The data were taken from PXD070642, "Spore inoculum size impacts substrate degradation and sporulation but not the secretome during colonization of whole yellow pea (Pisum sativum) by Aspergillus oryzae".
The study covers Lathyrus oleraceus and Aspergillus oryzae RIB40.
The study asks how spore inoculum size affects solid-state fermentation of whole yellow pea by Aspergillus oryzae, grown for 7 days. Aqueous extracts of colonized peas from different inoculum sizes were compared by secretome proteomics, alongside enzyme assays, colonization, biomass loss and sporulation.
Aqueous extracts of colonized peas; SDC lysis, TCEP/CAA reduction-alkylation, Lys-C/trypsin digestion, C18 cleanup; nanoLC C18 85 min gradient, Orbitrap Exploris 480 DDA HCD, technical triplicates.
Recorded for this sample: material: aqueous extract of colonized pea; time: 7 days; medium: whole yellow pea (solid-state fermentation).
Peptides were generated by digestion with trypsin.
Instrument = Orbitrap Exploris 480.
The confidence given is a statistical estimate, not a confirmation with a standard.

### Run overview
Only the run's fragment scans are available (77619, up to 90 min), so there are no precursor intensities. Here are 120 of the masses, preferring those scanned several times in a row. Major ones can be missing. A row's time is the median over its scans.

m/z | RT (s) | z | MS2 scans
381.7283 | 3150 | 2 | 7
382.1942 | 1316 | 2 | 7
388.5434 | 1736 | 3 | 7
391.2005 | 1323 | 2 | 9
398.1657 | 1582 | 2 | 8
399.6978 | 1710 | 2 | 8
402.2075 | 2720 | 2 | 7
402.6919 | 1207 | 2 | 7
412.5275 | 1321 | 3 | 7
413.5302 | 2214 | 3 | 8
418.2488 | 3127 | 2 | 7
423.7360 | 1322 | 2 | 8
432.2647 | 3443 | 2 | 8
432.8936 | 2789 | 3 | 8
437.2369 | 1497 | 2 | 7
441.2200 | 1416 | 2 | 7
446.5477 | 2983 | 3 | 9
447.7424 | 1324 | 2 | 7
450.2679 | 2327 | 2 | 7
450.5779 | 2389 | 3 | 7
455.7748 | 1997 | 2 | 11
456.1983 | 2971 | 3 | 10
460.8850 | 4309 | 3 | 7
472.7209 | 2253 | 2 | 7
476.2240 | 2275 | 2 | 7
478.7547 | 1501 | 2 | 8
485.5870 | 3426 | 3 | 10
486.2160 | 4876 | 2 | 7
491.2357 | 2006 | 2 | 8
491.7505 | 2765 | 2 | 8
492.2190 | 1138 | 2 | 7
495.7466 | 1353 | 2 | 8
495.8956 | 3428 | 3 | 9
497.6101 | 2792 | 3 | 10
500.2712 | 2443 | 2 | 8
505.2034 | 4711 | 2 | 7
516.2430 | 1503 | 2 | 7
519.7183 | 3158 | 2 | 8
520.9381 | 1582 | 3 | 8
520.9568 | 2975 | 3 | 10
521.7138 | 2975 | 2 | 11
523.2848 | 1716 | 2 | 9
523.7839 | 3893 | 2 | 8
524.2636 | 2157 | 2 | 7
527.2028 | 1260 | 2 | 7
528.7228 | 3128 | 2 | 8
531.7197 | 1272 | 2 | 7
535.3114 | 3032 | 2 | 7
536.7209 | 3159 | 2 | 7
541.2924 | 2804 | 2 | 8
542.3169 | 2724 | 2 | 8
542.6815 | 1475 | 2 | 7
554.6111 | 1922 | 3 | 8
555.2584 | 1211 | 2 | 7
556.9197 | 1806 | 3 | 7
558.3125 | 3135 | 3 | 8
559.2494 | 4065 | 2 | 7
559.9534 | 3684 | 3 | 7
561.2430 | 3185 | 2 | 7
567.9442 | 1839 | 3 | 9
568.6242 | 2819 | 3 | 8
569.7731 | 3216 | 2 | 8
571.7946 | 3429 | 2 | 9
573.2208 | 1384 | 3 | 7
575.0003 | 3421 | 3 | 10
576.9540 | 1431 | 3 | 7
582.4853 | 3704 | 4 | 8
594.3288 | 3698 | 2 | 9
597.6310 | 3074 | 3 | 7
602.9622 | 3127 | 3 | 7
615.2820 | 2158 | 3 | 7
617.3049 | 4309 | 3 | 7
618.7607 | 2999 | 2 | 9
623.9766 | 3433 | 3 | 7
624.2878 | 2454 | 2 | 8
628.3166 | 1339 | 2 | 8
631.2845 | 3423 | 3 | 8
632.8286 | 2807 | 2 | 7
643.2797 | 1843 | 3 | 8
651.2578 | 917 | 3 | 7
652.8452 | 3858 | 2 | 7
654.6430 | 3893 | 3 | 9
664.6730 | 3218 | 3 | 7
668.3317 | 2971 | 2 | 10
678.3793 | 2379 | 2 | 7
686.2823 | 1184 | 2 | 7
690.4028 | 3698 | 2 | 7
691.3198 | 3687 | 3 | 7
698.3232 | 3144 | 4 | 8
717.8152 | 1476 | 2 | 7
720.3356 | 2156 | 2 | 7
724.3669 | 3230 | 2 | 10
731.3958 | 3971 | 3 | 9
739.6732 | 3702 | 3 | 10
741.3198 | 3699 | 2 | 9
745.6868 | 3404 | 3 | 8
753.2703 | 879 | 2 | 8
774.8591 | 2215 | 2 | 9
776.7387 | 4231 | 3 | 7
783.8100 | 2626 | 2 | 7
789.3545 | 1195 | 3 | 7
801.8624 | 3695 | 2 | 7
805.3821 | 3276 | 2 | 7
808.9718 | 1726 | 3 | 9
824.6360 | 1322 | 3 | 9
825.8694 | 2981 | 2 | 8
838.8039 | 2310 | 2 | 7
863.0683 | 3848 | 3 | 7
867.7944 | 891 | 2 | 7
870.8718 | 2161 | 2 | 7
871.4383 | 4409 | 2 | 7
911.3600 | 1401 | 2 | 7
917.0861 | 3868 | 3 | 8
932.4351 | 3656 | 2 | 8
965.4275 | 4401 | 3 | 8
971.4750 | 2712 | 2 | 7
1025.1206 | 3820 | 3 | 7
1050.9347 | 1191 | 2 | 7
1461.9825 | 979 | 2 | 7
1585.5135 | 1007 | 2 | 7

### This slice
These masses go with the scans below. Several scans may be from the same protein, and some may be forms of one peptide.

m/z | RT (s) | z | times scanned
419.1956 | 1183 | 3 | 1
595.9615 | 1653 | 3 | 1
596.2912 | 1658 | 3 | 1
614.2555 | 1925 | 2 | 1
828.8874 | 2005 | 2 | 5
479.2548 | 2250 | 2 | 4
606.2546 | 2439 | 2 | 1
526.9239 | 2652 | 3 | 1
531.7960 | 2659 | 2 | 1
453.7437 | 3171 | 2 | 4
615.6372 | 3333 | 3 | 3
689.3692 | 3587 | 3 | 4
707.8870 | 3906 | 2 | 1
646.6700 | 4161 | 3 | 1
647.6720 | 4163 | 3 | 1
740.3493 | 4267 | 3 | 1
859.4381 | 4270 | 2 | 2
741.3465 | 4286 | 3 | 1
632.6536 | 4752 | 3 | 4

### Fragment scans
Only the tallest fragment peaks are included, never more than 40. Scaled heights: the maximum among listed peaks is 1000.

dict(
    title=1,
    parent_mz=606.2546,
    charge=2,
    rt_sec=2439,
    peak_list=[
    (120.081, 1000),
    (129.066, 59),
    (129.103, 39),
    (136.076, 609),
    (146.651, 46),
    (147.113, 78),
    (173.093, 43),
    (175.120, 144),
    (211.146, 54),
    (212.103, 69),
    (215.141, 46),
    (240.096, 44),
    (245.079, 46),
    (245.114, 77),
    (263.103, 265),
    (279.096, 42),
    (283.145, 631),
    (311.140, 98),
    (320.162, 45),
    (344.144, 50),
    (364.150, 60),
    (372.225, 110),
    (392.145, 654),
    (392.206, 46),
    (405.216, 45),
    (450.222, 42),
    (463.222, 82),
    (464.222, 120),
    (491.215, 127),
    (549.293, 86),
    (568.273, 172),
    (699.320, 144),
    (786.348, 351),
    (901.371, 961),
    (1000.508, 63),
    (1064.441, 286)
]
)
Match: FYDSMYTER - 0.99
Fragment matches:
F immonium: 120.081
Y immonium: 136.076
y1: 175.120
int YD: 279.096
a2: 283.145
b2: 311.140
y3: 405.216
y4: 568.273
y5: 699.320
y6: 786.348
y7: 901.371
y8: 1064.441

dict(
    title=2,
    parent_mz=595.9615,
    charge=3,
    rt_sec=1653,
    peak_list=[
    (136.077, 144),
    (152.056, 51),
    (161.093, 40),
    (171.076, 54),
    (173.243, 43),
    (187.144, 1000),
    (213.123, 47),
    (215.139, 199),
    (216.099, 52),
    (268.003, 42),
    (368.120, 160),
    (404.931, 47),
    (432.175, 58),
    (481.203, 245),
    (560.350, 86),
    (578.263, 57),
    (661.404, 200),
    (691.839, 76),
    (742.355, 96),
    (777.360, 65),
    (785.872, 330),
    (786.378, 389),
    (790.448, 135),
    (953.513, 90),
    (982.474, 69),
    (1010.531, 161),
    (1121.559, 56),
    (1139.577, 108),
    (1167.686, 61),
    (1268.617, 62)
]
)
Match: TLSTNEEGYETSAVRK picked at isotope +1 - 0.99
Fragment matches:
Y immonium: 136.077
a2: 187.144
b2: 215.139
int TN: 216.099
int STNE: 432.175
y5: 560.350
y6: 661.404
y12++: 691.839
y13++: 742.355
y14-NH3++: 777.360
y14++: 785.872
y14++ M+1: 786.378
y7: 790.448
y8: 953.513
y9: 1010.531
y10-H2O: 1121.559
y10: 1139.577
y11: 1268.617

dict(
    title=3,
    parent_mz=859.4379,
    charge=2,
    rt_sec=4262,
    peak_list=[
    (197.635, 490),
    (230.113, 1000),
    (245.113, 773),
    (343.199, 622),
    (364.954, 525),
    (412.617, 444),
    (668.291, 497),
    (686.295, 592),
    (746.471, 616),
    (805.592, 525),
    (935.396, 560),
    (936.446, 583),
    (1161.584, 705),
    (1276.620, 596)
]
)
Match: SAALVDLLM[+15.9949]GDGVSPEK - 0.85
Fragment matches:
b3: 230.113
b4: 343.199
y9: 935.396
y11: 1161.584
y12: 1276.620

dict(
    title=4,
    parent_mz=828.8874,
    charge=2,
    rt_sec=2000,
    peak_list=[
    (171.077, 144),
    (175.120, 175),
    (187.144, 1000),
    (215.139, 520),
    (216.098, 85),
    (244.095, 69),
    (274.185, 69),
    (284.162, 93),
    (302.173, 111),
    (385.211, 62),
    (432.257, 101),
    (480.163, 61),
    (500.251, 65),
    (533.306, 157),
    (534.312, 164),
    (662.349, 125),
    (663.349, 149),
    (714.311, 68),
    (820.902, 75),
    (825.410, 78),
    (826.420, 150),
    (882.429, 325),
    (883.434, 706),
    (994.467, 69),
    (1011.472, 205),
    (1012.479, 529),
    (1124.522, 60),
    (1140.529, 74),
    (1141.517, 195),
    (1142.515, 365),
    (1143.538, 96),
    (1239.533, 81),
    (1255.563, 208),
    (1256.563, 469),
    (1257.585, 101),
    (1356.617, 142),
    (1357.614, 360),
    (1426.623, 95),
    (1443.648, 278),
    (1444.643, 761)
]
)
Match: TLSTNEEGYETSAVR - 0.99
Fragment matches:
y1: 175.120
a2: 187.144
b2: 215.139
y2: 274.185
b3-H2O: 284.162
b3: 302.173
b4-H2O: 385.211
y4: 432.257
y5: 533.306
y6: 662.349
y7: 825.410
y8: 882.429
y9-NH3: 994.467
y9: 1011.472
y10: 1140.529

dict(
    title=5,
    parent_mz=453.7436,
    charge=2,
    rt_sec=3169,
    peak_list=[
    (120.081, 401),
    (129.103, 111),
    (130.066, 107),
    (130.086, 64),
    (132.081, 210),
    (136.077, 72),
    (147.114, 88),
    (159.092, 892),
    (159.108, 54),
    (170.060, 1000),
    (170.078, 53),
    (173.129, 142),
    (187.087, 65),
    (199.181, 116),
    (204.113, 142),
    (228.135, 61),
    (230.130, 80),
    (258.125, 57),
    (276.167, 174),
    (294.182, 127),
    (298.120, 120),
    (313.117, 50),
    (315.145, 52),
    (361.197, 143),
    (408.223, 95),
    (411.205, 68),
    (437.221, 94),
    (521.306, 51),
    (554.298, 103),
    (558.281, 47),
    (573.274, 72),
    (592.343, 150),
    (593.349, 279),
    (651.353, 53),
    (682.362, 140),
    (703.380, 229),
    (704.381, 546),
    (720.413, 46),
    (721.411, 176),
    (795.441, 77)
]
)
Match: WQALNFK - 0.99
Fragment matches:
F immonium: 120.081
y1-H2O: 129.103
y1-NH3: 130.086
y1: 147.114
W immonium: 159.092
y2: 294.182
b2-NH3: 298.120
b2: 315.145
y3: 408.223
y4: 521.306
y5: 592.343
y6-NH3: 703.380
y6: 720.413

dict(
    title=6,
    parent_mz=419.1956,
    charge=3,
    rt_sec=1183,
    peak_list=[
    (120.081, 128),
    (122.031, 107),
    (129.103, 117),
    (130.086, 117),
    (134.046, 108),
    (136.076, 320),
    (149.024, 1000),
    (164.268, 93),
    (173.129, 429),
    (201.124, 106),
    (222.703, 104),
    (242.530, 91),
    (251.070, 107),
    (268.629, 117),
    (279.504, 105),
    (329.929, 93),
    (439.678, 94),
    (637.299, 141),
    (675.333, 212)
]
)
Match: unknown

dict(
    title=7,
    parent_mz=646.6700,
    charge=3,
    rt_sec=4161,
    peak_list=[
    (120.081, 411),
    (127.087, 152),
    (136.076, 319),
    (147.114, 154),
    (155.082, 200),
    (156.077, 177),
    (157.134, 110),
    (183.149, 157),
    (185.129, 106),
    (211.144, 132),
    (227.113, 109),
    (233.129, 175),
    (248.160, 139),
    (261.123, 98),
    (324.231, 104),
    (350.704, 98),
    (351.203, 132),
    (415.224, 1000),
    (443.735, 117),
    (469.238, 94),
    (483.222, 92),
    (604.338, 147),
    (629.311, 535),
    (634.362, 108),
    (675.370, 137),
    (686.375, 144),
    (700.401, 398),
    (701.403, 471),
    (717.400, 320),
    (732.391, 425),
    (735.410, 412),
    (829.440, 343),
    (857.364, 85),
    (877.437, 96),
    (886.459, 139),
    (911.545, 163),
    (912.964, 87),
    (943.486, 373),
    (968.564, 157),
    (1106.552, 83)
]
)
Match: YPILFTPYGGPGAQEVTK - 0.99
Fragment matches:
F immonium: 120.081
int GP-CO: 127.087
Y immonium: 136.076
y1: 147.114
int GP: 155.082
int PI-CO: 183.149
int PI: 211.144
a2: 233.129
y2: 248.160
b2: 261.123
int PIL: 324.231
y8++: 415.224
y9++: 443.735
int PGAQE: 483.222
y5: 604.338
b5: 634.362
y6: 675.370
b6-H2O: 717.400
y7: 732.391
b6: 735.410
y8: 829.440
y9: 886.459
y10: 943.486
y11: 1106.552

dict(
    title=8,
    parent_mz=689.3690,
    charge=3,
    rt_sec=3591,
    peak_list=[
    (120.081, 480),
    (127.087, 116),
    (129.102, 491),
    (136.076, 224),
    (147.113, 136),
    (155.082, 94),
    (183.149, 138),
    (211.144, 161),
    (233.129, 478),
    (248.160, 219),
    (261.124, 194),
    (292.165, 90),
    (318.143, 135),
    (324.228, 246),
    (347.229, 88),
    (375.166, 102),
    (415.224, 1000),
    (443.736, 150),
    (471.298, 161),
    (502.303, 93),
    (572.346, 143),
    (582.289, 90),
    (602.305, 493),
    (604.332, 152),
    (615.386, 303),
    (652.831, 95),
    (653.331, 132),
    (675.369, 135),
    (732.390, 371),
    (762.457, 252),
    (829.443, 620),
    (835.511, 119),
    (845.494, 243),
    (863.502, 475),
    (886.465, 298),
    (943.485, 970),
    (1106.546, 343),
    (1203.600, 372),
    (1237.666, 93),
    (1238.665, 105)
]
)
Against scan 7, this peptide measures about 128.10 Da heavier. The peaks in common include that scan's y6, y7, y8, y8++, y9, y9++, y10 and y11. Shifted by that mass: scan 7's b5 to 762.457 (b6 here), b6 to 863.502 (b7 here).
Match: KYPILFTPYGGPGAQEVTK - 0.99
Fragment matches:
F immonium: 120.081
int GP-CO: 127.087
y1-H2O: 129.102
Y immonium: 136.076
y1: 147.113
int GP: 155.082
int PI-CO: 183.149
int PI: 211.144
int YP-CO: 233.129
y2: 248.160
int YP: 261.124
b2: 292.165
int PYG: 318.143
int PIL: 324.228
y3: 347.229
int PYGG: 375.166
y8++: 415.224
y9++: 443.736
int PILF: 471.298
b4: 502.303
int PILFT: 572.346
int PGAQEV: 582.289
y12++: 602.305
y5: 604.332
b5: 615.386
y13++: 652.831
y13++ M+1: 653.331
y6: 675.369
y7: 732.390
b6: 762.457
y8: 829.443
a7: 835.511
b7-H2O: 845.494
b7: 863.502
y9: 886.465
y10: 943.485
y11: 1106.546
y12: 1203.600
b11: 1237.666
b11 M+1: 1238.665

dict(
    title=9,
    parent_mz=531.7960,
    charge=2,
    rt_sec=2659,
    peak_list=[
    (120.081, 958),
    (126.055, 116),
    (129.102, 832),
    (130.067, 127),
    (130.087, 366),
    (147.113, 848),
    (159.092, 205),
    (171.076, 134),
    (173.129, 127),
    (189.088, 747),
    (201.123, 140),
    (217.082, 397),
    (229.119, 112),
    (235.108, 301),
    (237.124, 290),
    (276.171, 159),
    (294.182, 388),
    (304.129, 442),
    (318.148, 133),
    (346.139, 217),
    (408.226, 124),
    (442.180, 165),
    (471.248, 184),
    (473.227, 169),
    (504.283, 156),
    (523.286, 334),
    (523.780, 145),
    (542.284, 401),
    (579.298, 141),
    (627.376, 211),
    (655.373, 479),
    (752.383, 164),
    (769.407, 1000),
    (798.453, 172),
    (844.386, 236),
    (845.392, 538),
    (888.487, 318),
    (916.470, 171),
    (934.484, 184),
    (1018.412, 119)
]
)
Against scan 5, the neutral mass is about 156.10 Da heavier. Recurring here: that scan's y1, y2 and y3. Moved by the same mass: scan 5's b2 to 471.248 (b3 here).
Match: RWQALNFK - 0.99
Fragment matches:
F immonium: 120.081
y1-H2O: 129.102
y1-NH3: 130.087
y1: 147.113
W immonium: 159.092
y2-H2O: 276.171
y2: 294.182
y3: 408.226
b3: 471.248
y4-NH3: 504.283
prec-NH3++: 523.286
b4: 542.284
a5: 627.376
b5: 655.373
b6-NH3: 752.383
b6: 769.407

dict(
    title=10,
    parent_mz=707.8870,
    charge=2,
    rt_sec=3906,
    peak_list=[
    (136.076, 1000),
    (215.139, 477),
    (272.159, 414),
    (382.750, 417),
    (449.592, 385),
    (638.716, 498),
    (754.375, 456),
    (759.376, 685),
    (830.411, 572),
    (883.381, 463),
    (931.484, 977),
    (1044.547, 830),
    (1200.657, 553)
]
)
Match: TLGVITAPVSDWR - 0.90
Fragment matches:
b2: 215.139
b3: 272.159
y6: 759.376
y7: 830.411
y9: 1044.547

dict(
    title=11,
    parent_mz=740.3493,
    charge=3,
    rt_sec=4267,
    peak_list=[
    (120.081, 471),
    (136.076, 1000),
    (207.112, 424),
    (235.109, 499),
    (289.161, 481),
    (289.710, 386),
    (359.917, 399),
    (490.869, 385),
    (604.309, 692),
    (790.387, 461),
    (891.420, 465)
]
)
Match: AYVASDSELEYVTWTVDNR picked at isotope +1 - 0.90
Fragment matches:
Y immonium: 136.076
a2: 207.112
b2: 235.109
y2: 289.161
y5: 604.309
y6: 790.387
y7: 891.420

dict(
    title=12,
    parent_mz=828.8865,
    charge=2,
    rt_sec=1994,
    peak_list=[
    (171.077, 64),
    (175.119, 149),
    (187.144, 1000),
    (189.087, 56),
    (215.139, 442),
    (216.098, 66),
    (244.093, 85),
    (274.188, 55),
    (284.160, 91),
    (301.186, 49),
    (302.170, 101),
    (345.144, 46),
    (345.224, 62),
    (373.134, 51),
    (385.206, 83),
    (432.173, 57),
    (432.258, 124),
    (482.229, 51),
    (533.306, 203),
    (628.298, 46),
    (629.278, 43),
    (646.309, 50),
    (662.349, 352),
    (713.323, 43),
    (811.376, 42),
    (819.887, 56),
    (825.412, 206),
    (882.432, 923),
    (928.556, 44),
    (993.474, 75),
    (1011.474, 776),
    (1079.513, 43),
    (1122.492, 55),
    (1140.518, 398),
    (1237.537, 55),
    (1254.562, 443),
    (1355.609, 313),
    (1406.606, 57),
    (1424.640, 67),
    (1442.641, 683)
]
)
The same precursor as scan 4 and at about the same time. The peaks in common include scan 4's y2, y4, y5, y6, y7, y8, y9 and y10.
Match: TLSTNEEGYETSAVR - 0.99
Fragment matches:
int ST-H2O: 171.077
y1: 175.119
a2: 187.144
int ST: 189.087
b2: 215.139
int TN: 216.098
int NE: 244.093
y2: 274.188
b3-H2O: 284.160
b3: 302.170
y3: 345.224
int NEE: 373.134
b4-H2O: 385.206
int STNE: 432.173
y4: 432.258
y5: 533.306
b6-H2O: 628.298
b6-NH3: 629.278
b6: 646.309
y6: 662.349
prec-H2O++: 819.887
y7: 825.412
y8: 882.432
y9-H2O: 993.474
y9: 1011.474
y10: 1140.518
y11-NH3: 1237.537
y11: 1254.562
y12: 1355.609
y13-H2O: 1424.640
y13: 1442.641

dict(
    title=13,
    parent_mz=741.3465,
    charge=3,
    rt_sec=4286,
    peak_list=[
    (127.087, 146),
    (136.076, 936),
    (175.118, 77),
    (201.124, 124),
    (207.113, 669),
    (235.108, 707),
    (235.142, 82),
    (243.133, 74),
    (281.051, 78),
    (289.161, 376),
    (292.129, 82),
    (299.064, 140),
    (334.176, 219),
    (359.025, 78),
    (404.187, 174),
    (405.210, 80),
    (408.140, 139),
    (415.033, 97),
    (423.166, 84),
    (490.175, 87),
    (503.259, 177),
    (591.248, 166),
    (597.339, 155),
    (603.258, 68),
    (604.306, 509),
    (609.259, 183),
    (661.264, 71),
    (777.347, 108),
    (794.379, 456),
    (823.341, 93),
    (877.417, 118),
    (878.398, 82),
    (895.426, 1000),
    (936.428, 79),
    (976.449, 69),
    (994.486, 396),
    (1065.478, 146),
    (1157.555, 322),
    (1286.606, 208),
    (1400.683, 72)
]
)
Match: AYVASDSELEYVTW[+3.9949]TVDNR - 0.90
Fragment matches:
Y immonium: 136.076
y1: 175.118
int VT: 201.124
a2: 207.113
b2: 235.108
int EL: 243.133
y2: 289.161
int TW[+3.9949]: 292.129
b3: 334.176
y3: 404.187
b4: 405.210
y4: 503.259
y5: 604.306
y6-NH3: 777.347
y6: 794.379
b8: 823.341
y7-H2O: 877.417
y7-NH3: 878.398
y7: 895.426
b9: 936.428
y8: 994.486
b10: 1065.478
y9: 1157.555
y10: 1286.606

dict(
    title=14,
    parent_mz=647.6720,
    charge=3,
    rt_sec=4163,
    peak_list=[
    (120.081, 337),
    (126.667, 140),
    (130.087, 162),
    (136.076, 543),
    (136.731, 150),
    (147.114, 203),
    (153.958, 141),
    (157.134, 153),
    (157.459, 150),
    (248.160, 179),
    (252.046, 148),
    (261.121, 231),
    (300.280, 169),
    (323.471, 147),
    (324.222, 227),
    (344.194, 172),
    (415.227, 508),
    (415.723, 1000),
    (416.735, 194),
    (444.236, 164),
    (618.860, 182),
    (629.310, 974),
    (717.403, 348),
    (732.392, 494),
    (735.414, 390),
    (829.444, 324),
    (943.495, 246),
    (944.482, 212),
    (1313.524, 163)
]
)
Match: YPILFTPYGGPGAQEVTK picked at isotope +3 - 0.90
Fragment matches:
F immonium: 120.081
y1-NH3: 130.087
Y immonium: 136.076
y1: 147.114
y2: 248.160
b2: 261.121
y8++: 415.227
b6-H2O: 717.403
y7: 732.392
b6: 735.414
y8: 829.444
y10: 943.495

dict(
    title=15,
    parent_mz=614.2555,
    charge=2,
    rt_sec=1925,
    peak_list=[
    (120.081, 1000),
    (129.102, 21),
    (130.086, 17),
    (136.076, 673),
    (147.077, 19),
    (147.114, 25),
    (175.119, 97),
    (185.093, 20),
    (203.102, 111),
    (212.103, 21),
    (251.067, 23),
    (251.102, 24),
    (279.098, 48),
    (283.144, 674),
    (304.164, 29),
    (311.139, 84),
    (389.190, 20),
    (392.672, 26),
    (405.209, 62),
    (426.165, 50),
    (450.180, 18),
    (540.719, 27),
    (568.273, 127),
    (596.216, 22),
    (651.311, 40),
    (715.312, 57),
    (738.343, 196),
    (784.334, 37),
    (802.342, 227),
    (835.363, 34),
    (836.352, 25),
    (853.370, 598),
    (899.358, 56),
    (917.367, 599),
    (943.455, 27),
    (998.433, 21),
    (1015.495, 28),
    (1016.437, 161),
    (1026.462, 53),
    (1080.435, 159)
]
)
Relative to scan 1, this peptide measures about 16.00 Da heavier. Shared peaks include that scan's b2, y1, y3 and y4. Moved by the same mass: that scan's y5 to 715.312, y6 to 802.342, y7 to 917.367, y8 to 1080.435.
Match: FYDSM[+15.9949]YTER - 0.99
Fragment matches:
F immonium: 120.081
Y immonium: 136.076
y1: 175.119
int YD-CO: 251.102
int YD: 279.098
a2: 283.144
y2: 304.164
b2: 311.139
y6-H2O++: 392.672
y3: 405.209
b3: 426.165
y7-H2O++: 450.180
y8++: 540.719
y4: 568.273
y5-CH4SO: 651.311
y5: 715.312
y6-CH4SO: 738.343
y6-H2O: 784.334
y6: 802.342
y7-CH4SO: 853.370
y7-H2O: 899.358
y7: 917.367
y8-CH4SO: 1016.437
y8: 1080.435

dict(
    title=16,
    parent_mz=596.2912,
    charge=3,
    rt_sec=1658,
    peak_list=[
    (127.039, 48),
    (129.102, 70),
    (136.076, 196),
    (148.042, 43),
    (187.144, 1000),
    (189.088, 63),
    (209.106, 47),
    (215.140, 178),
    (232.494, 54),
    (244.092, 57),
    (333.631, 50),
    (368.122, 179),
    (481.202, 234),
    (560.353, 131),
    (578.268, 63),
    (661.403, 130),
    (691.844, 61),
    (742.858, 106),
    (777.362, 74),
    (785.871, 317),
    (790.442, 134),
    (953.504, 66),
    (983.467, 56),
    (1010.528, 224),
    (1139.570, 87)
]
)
Match: TLSTNEEGYETSAVRK picked at isotope +2 - 0.95
Fragment matches:
y1-H2O: 129.102
Y immonium: 136.076
a2: 187.144
int ST: 189.088
b2: 215.140
int NE: 244.092
y5: 560.353
y6: 661.403
y14-NH3++: 777.362
y14++: 785.871
y7: 790.442
y8: 953.504
y9: 1010.528
y10: 1139.570

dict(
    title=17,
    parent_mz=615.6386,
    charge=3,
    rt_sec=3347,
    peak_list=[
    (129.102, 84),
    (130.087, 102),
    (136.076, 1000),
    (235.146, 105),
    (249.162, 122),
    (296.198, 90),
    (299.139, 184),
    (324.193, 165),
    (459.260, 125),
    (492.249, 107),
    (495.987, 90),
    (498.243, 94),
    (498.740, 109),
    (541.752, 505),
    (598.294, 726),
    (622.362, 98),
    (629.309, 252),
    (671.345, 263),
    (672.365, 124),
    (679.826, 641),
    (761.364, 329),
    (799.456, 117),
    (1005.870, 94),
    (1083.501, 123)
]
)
Match: [-17.0265]-QLVYYLSTQHHSTER - 0.99
Fragment matches:
Y immonium: 136.076
a3: 296.198
b3: 324.193
y4: 492.249
y8++: 498.243
y8++ M+1: 498.740
y9++: 541.752
y10++: 598.294
y5: 629.309
y11++: 679.826
y12++: 761.364

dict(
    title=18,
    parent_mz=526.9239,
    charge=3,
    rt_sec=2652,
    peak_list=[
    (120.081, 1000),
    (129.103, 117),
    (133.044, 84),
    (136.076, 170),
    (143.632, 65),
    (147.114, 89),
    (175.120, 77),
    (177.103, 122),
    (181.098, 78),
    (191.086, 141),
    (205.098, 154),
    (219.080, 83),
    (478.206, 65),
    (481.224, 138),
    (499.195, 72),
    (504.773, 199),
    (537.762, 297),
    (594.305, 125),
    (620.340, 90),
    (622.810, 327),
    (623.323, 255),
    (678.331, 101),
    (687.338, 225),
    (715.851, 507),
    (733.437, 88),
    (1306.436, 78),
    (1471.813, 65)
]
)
Match: unidentified

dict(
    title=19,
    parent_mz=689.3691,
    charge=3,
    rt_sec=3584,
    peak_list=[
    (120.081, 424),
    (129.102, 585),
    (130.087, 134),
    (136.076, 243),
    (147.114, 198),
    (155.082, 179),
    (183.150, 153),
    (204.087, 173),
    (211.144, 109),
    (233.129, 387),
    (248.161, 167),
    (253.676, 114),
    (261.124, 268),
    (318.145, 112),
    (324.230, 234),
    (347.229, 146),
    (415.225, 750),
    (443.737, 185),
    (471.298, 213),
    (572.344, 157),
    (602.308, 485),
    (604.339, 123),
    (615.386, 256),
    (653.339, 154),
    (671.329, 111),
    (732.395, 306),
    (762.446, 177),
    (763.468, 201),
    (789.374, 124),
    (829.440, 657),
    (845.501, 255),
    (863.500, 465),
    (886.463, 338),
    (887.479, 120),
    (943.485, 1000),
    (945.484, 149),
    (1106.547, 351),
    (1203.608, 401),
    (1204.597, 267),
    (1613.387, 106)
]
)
Same precursor as scan 8 and at about the same time. The peaks in common include that scan's y8, y8++, y9, y9++, y10, y11, y12 and y12++.
Match: KYPILFTPYGGPGAQEVTK - 0.99
Fragment matches:
F immonium: 120.081
y1-H2O: 129.102
y1-NH3: 130.087
Y immonium: 136.076
y1: 147.114
int GP: 155.082
int PI-CO: 183.150
int PI: 211.144
int YP-CO: 233.129
y2: 248.161
int YP: 261.124
int PYG: 318.145
int PIL: 324.230
y3: 347.229
y8++: 415.225
y9++: 443.737
int PILF: 471.298
int PILFT: 572.344
y12++: 602.308
y5: 604.339
b5: 615.386
y7: 732.395
b6: 762.446
y8: 829.440
b7-H2O: 845.501
b7: 863.500
y9: 886.463
y10: 943.485
y11: 1106.547
y12: 1203.608

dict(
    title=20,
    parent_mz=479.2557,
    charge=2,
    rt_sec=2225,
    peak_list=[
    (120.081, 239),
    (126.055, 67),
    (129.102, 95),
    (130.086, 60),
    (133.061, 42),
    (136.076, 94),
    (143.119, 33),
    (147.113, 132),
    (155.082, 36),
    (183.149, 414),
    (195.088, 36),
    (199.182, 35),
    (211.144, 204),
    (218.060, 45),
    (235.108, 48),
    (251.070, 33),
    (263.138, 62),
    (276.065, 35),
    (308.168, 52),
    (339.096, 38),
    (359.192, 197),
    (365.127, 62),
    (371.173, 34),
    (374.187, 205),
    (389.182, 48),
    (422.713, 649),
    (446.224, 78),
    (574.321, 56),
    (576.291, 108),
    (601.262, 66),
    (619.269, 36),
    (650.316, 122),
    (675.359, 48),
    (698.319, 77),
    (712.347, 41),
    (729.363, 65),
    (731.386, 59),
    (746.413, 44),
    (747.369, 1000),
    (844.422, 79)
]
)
Match: LPPGFSPDK - 0.99
Fragment matches:
F immonium: 120.081
y1-H2O: 129.102
y1-NH3: 130.086
y1: 147.113
int PG: 155.082
a2: 183.149
b2: 211.144
int FS: 235.108
y3: 359.192
y7++: 374.187
int PGFS: 389.182
y8++: 422.713
y4: 446.224
int PGFSPD: 601.262
y6: 650.316
y7-H2O: 729.363
y7: 747.369
y8: 844.422

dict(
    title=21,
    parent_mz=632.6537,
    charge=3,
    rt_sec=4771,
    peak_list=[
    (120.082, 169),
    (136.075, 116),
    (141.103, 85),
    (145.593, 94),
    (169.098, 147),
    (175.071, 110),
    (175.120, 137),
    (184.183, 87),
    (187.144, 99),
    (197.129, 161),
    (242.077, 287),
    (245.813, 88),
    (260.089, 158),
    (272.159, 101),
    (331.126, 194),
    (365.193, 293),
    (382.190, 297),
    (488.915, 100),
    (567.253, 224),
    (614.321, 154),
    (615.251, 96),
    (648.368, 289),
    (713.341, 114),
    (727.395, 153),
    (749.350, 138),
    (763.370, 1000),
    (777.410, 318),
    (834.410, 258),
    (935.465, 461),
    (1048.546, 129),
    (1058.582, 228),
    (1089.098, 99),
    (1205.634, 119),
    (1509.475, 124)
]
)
Match: DSGAFTLGVITAPVSDW[+3.9949]R - 0.90
Fragment matches:
F immonium: 120.082
int AP-CO: 141.103
int AP: 169.098
a2: 175.071
y1: 175.120
int PV: 197.129
b3-H2O: 242.077
b3: 260.089
int TLG: 272.159
b4: 331.126
y2: 365.193
y6++: 382.190
y4: 567.253
b8: 749.350
y6: 763.370
y7: 834.410
y8: 935.465
y9: 1048.546

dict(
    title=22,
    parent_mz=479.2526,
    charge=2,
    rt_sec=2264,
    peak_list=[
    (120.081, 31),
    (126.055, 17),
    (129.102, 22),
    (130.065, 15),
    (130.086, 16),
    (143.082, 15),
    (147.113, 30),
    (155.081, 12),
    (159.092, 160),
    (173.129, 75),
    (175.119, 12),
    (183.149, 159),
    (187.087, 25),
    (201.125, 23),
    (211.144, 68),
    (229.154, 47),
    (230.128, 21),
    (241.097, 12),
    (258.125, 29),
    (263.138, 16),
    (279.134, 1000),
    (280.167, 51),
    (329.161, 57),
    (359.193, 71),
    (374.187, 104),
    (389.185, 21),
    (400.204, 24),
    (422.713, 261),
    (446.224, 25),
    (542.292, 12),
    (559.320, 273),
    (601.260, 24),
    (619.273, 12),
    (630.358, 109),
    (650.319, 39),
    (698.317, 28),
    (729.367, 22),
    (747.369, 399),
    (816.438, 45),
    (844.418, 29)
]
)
Same precursor as scan 20. Recurring here: scan 20's y1, y3, y4, y6, y7, y7++, y8 and y8++.
Match: LPPGFSPDK - 0.99
Fragment matches:
F immonium: 120.081
y1-H2O: 129.102
y1-NH3: 130.086
y1: 147.113
a2: 183.149
b2: 211.144
y3: 359.193
y7++: 374.187
int PGFS: 389.185
y8++: 422.713
y4: 446.224
int PGFSPD: 601.260
y6: 650.319
y7: 747.369
y8: 844.418
Probable co-eluting peptide: AAWAPSVTR [z=2] - b2 143.082, y1 175.119, b3 329.161, y5 559.320, y6 630.358, y7 816.438

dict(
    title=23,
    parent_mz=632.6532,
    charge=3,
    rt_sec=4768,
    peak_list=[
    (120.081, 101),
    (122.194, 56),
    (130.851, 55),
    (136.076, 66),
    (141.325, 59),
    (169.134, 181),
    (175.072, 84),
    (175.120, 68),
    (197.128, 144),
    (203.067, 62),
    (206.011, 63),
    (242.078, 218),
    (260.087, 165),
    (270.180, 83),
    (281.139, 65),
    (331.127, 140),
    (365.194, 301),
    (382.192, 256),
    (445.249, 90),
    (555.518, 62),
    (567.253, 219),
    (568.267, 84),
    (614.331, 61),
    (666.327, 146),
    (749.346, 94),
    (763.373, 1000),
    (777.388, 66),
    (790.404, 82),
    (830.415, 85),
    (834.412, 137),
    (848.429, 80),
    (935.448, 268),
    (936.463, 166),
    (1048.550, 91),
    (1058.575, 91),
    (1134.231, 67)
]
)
Same precursor as scan 21 and at about the same time. The peaks in common include that scan's y1, y2, y4, y6, y6++, y7, y8 and y9.
Match: DSGAFTLGVITAPVSDW[+3.9949]R - 0.90
Fragment matches:
F immonium: 120.081
int PV-CO: 169.134
a2: 175.072
y1: 175.120
int PV: 197.128
b2: 203.067
b3-H2O: 242.078
b3: 260.087
int LGV: 270.180
b4: 331.127
y2: 365.194
y6++: 382.192
y4: 567.253
y5: 666.327
b8: 749.346
y6: 763.373
b9-H2O: 830.415
y7: 834.412
b9: 848.429
y8: 935.448
y9: 1048.550

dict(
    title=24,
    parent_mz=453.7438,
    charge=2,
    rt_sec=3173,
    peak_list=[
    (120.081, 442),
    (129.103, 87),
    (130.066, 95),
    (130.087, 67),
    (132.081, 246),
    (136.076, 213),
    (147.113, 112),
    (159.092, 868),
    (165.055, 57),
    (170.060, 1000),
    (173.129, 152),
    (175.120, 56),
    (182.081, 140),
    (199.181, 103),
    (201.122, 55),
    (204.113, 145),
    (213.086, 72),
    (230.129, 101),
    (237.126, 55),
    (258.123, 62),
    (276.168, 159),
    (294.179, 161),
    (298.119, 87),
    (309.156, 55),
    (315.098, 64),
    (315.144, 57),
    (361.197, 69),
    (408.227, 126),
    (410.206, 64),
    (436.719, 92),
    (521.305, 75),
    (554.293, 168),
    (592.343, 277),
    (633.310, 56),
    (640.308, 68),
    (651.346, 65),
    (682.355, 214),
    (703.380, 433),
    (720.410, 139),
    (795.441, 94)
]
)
Same precursor as scan 5 and at about the same time. Recurring here: scan 5's b2, y1, y2, y3, y4, y5 and y6.
Match: WQALNFK - 0.99
Fragment matches:
F immonium: 120.081
y1-H2O: 129.103
y1-NH3: 130.087
y1: 147.113
W immonium: 159.092
y2-H2O: 276.168
y2: 294.179
b2-NH3: 298.119
b2: 315.144
y3: 408.227
y4: 521.305
y5: 592.343
y6-NH3: 703.380
y6: 720.410

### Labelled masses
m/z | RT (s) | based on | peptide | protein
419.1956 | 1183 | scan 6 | unknown | -
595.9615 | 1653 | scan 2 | TLSTNEEGYETSAVRK picked at isotope +1 | dpp4
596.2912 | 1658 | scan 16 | TLSTNEEGYETSAVRK picked at isotope +2 | dpp4
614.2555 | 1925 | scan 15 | FYDSM[+15.9949]YTER | dpp4
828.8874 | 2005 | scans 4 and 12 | TLSTNEEGYETSAVR | dpp4
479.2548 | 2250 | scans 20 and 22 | LPPGFSPDK | dpp4
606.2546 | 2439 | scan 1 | FYDSMYTER | dpp4
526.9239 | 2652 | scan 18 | unknown | -
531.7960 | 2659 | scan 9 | RWQALNFK | dpp4
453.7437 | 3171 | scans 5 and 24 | WQALNFK | dpp4
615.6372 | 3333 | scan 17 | [-17.0265]-QLVYYLSTQHHSTER | dpp4
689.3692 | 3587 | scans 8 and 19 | KYPILFTPYGGPGAQEVTK | dpp4
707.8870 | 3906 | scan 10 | TLGVITAPVSDWR | dpp4
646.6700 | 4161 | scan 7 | YPILFTPYGGPGAQEVTK | dpp4
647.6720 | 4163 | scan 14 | YPILFTPYGGPGAQEVTK picked at isotope +3 | dpp4
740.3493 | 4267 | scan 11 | AYVASDSELEYVTWTVDNR picked at isotope +1 | dpp4
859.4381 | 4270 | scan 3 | SAALVDLLM[+15.9949]GDGVSPEK | dpp4
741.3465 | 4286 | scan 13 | AYVASDSELEYVTW[+3.9949]TVDNR | dpp4
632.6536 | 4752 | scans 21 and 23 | DSGAFTLGVITAPVSDW[+3.9949]R | dpp4

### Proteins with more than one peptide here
- Scans 1, 2, 3, 4, 5, 7, 8, 9, 10, 11, 12, 13, 14, 15, 16, 17, 19, 20, 21, 22, 23 and 24: 13 peptides of Dipeptidyl peptidase 4 (dpp4, Q2UH35). These scans cover residues 403-417, 515-569, 631-657, 661-676 and 703-719 of its 771 residues.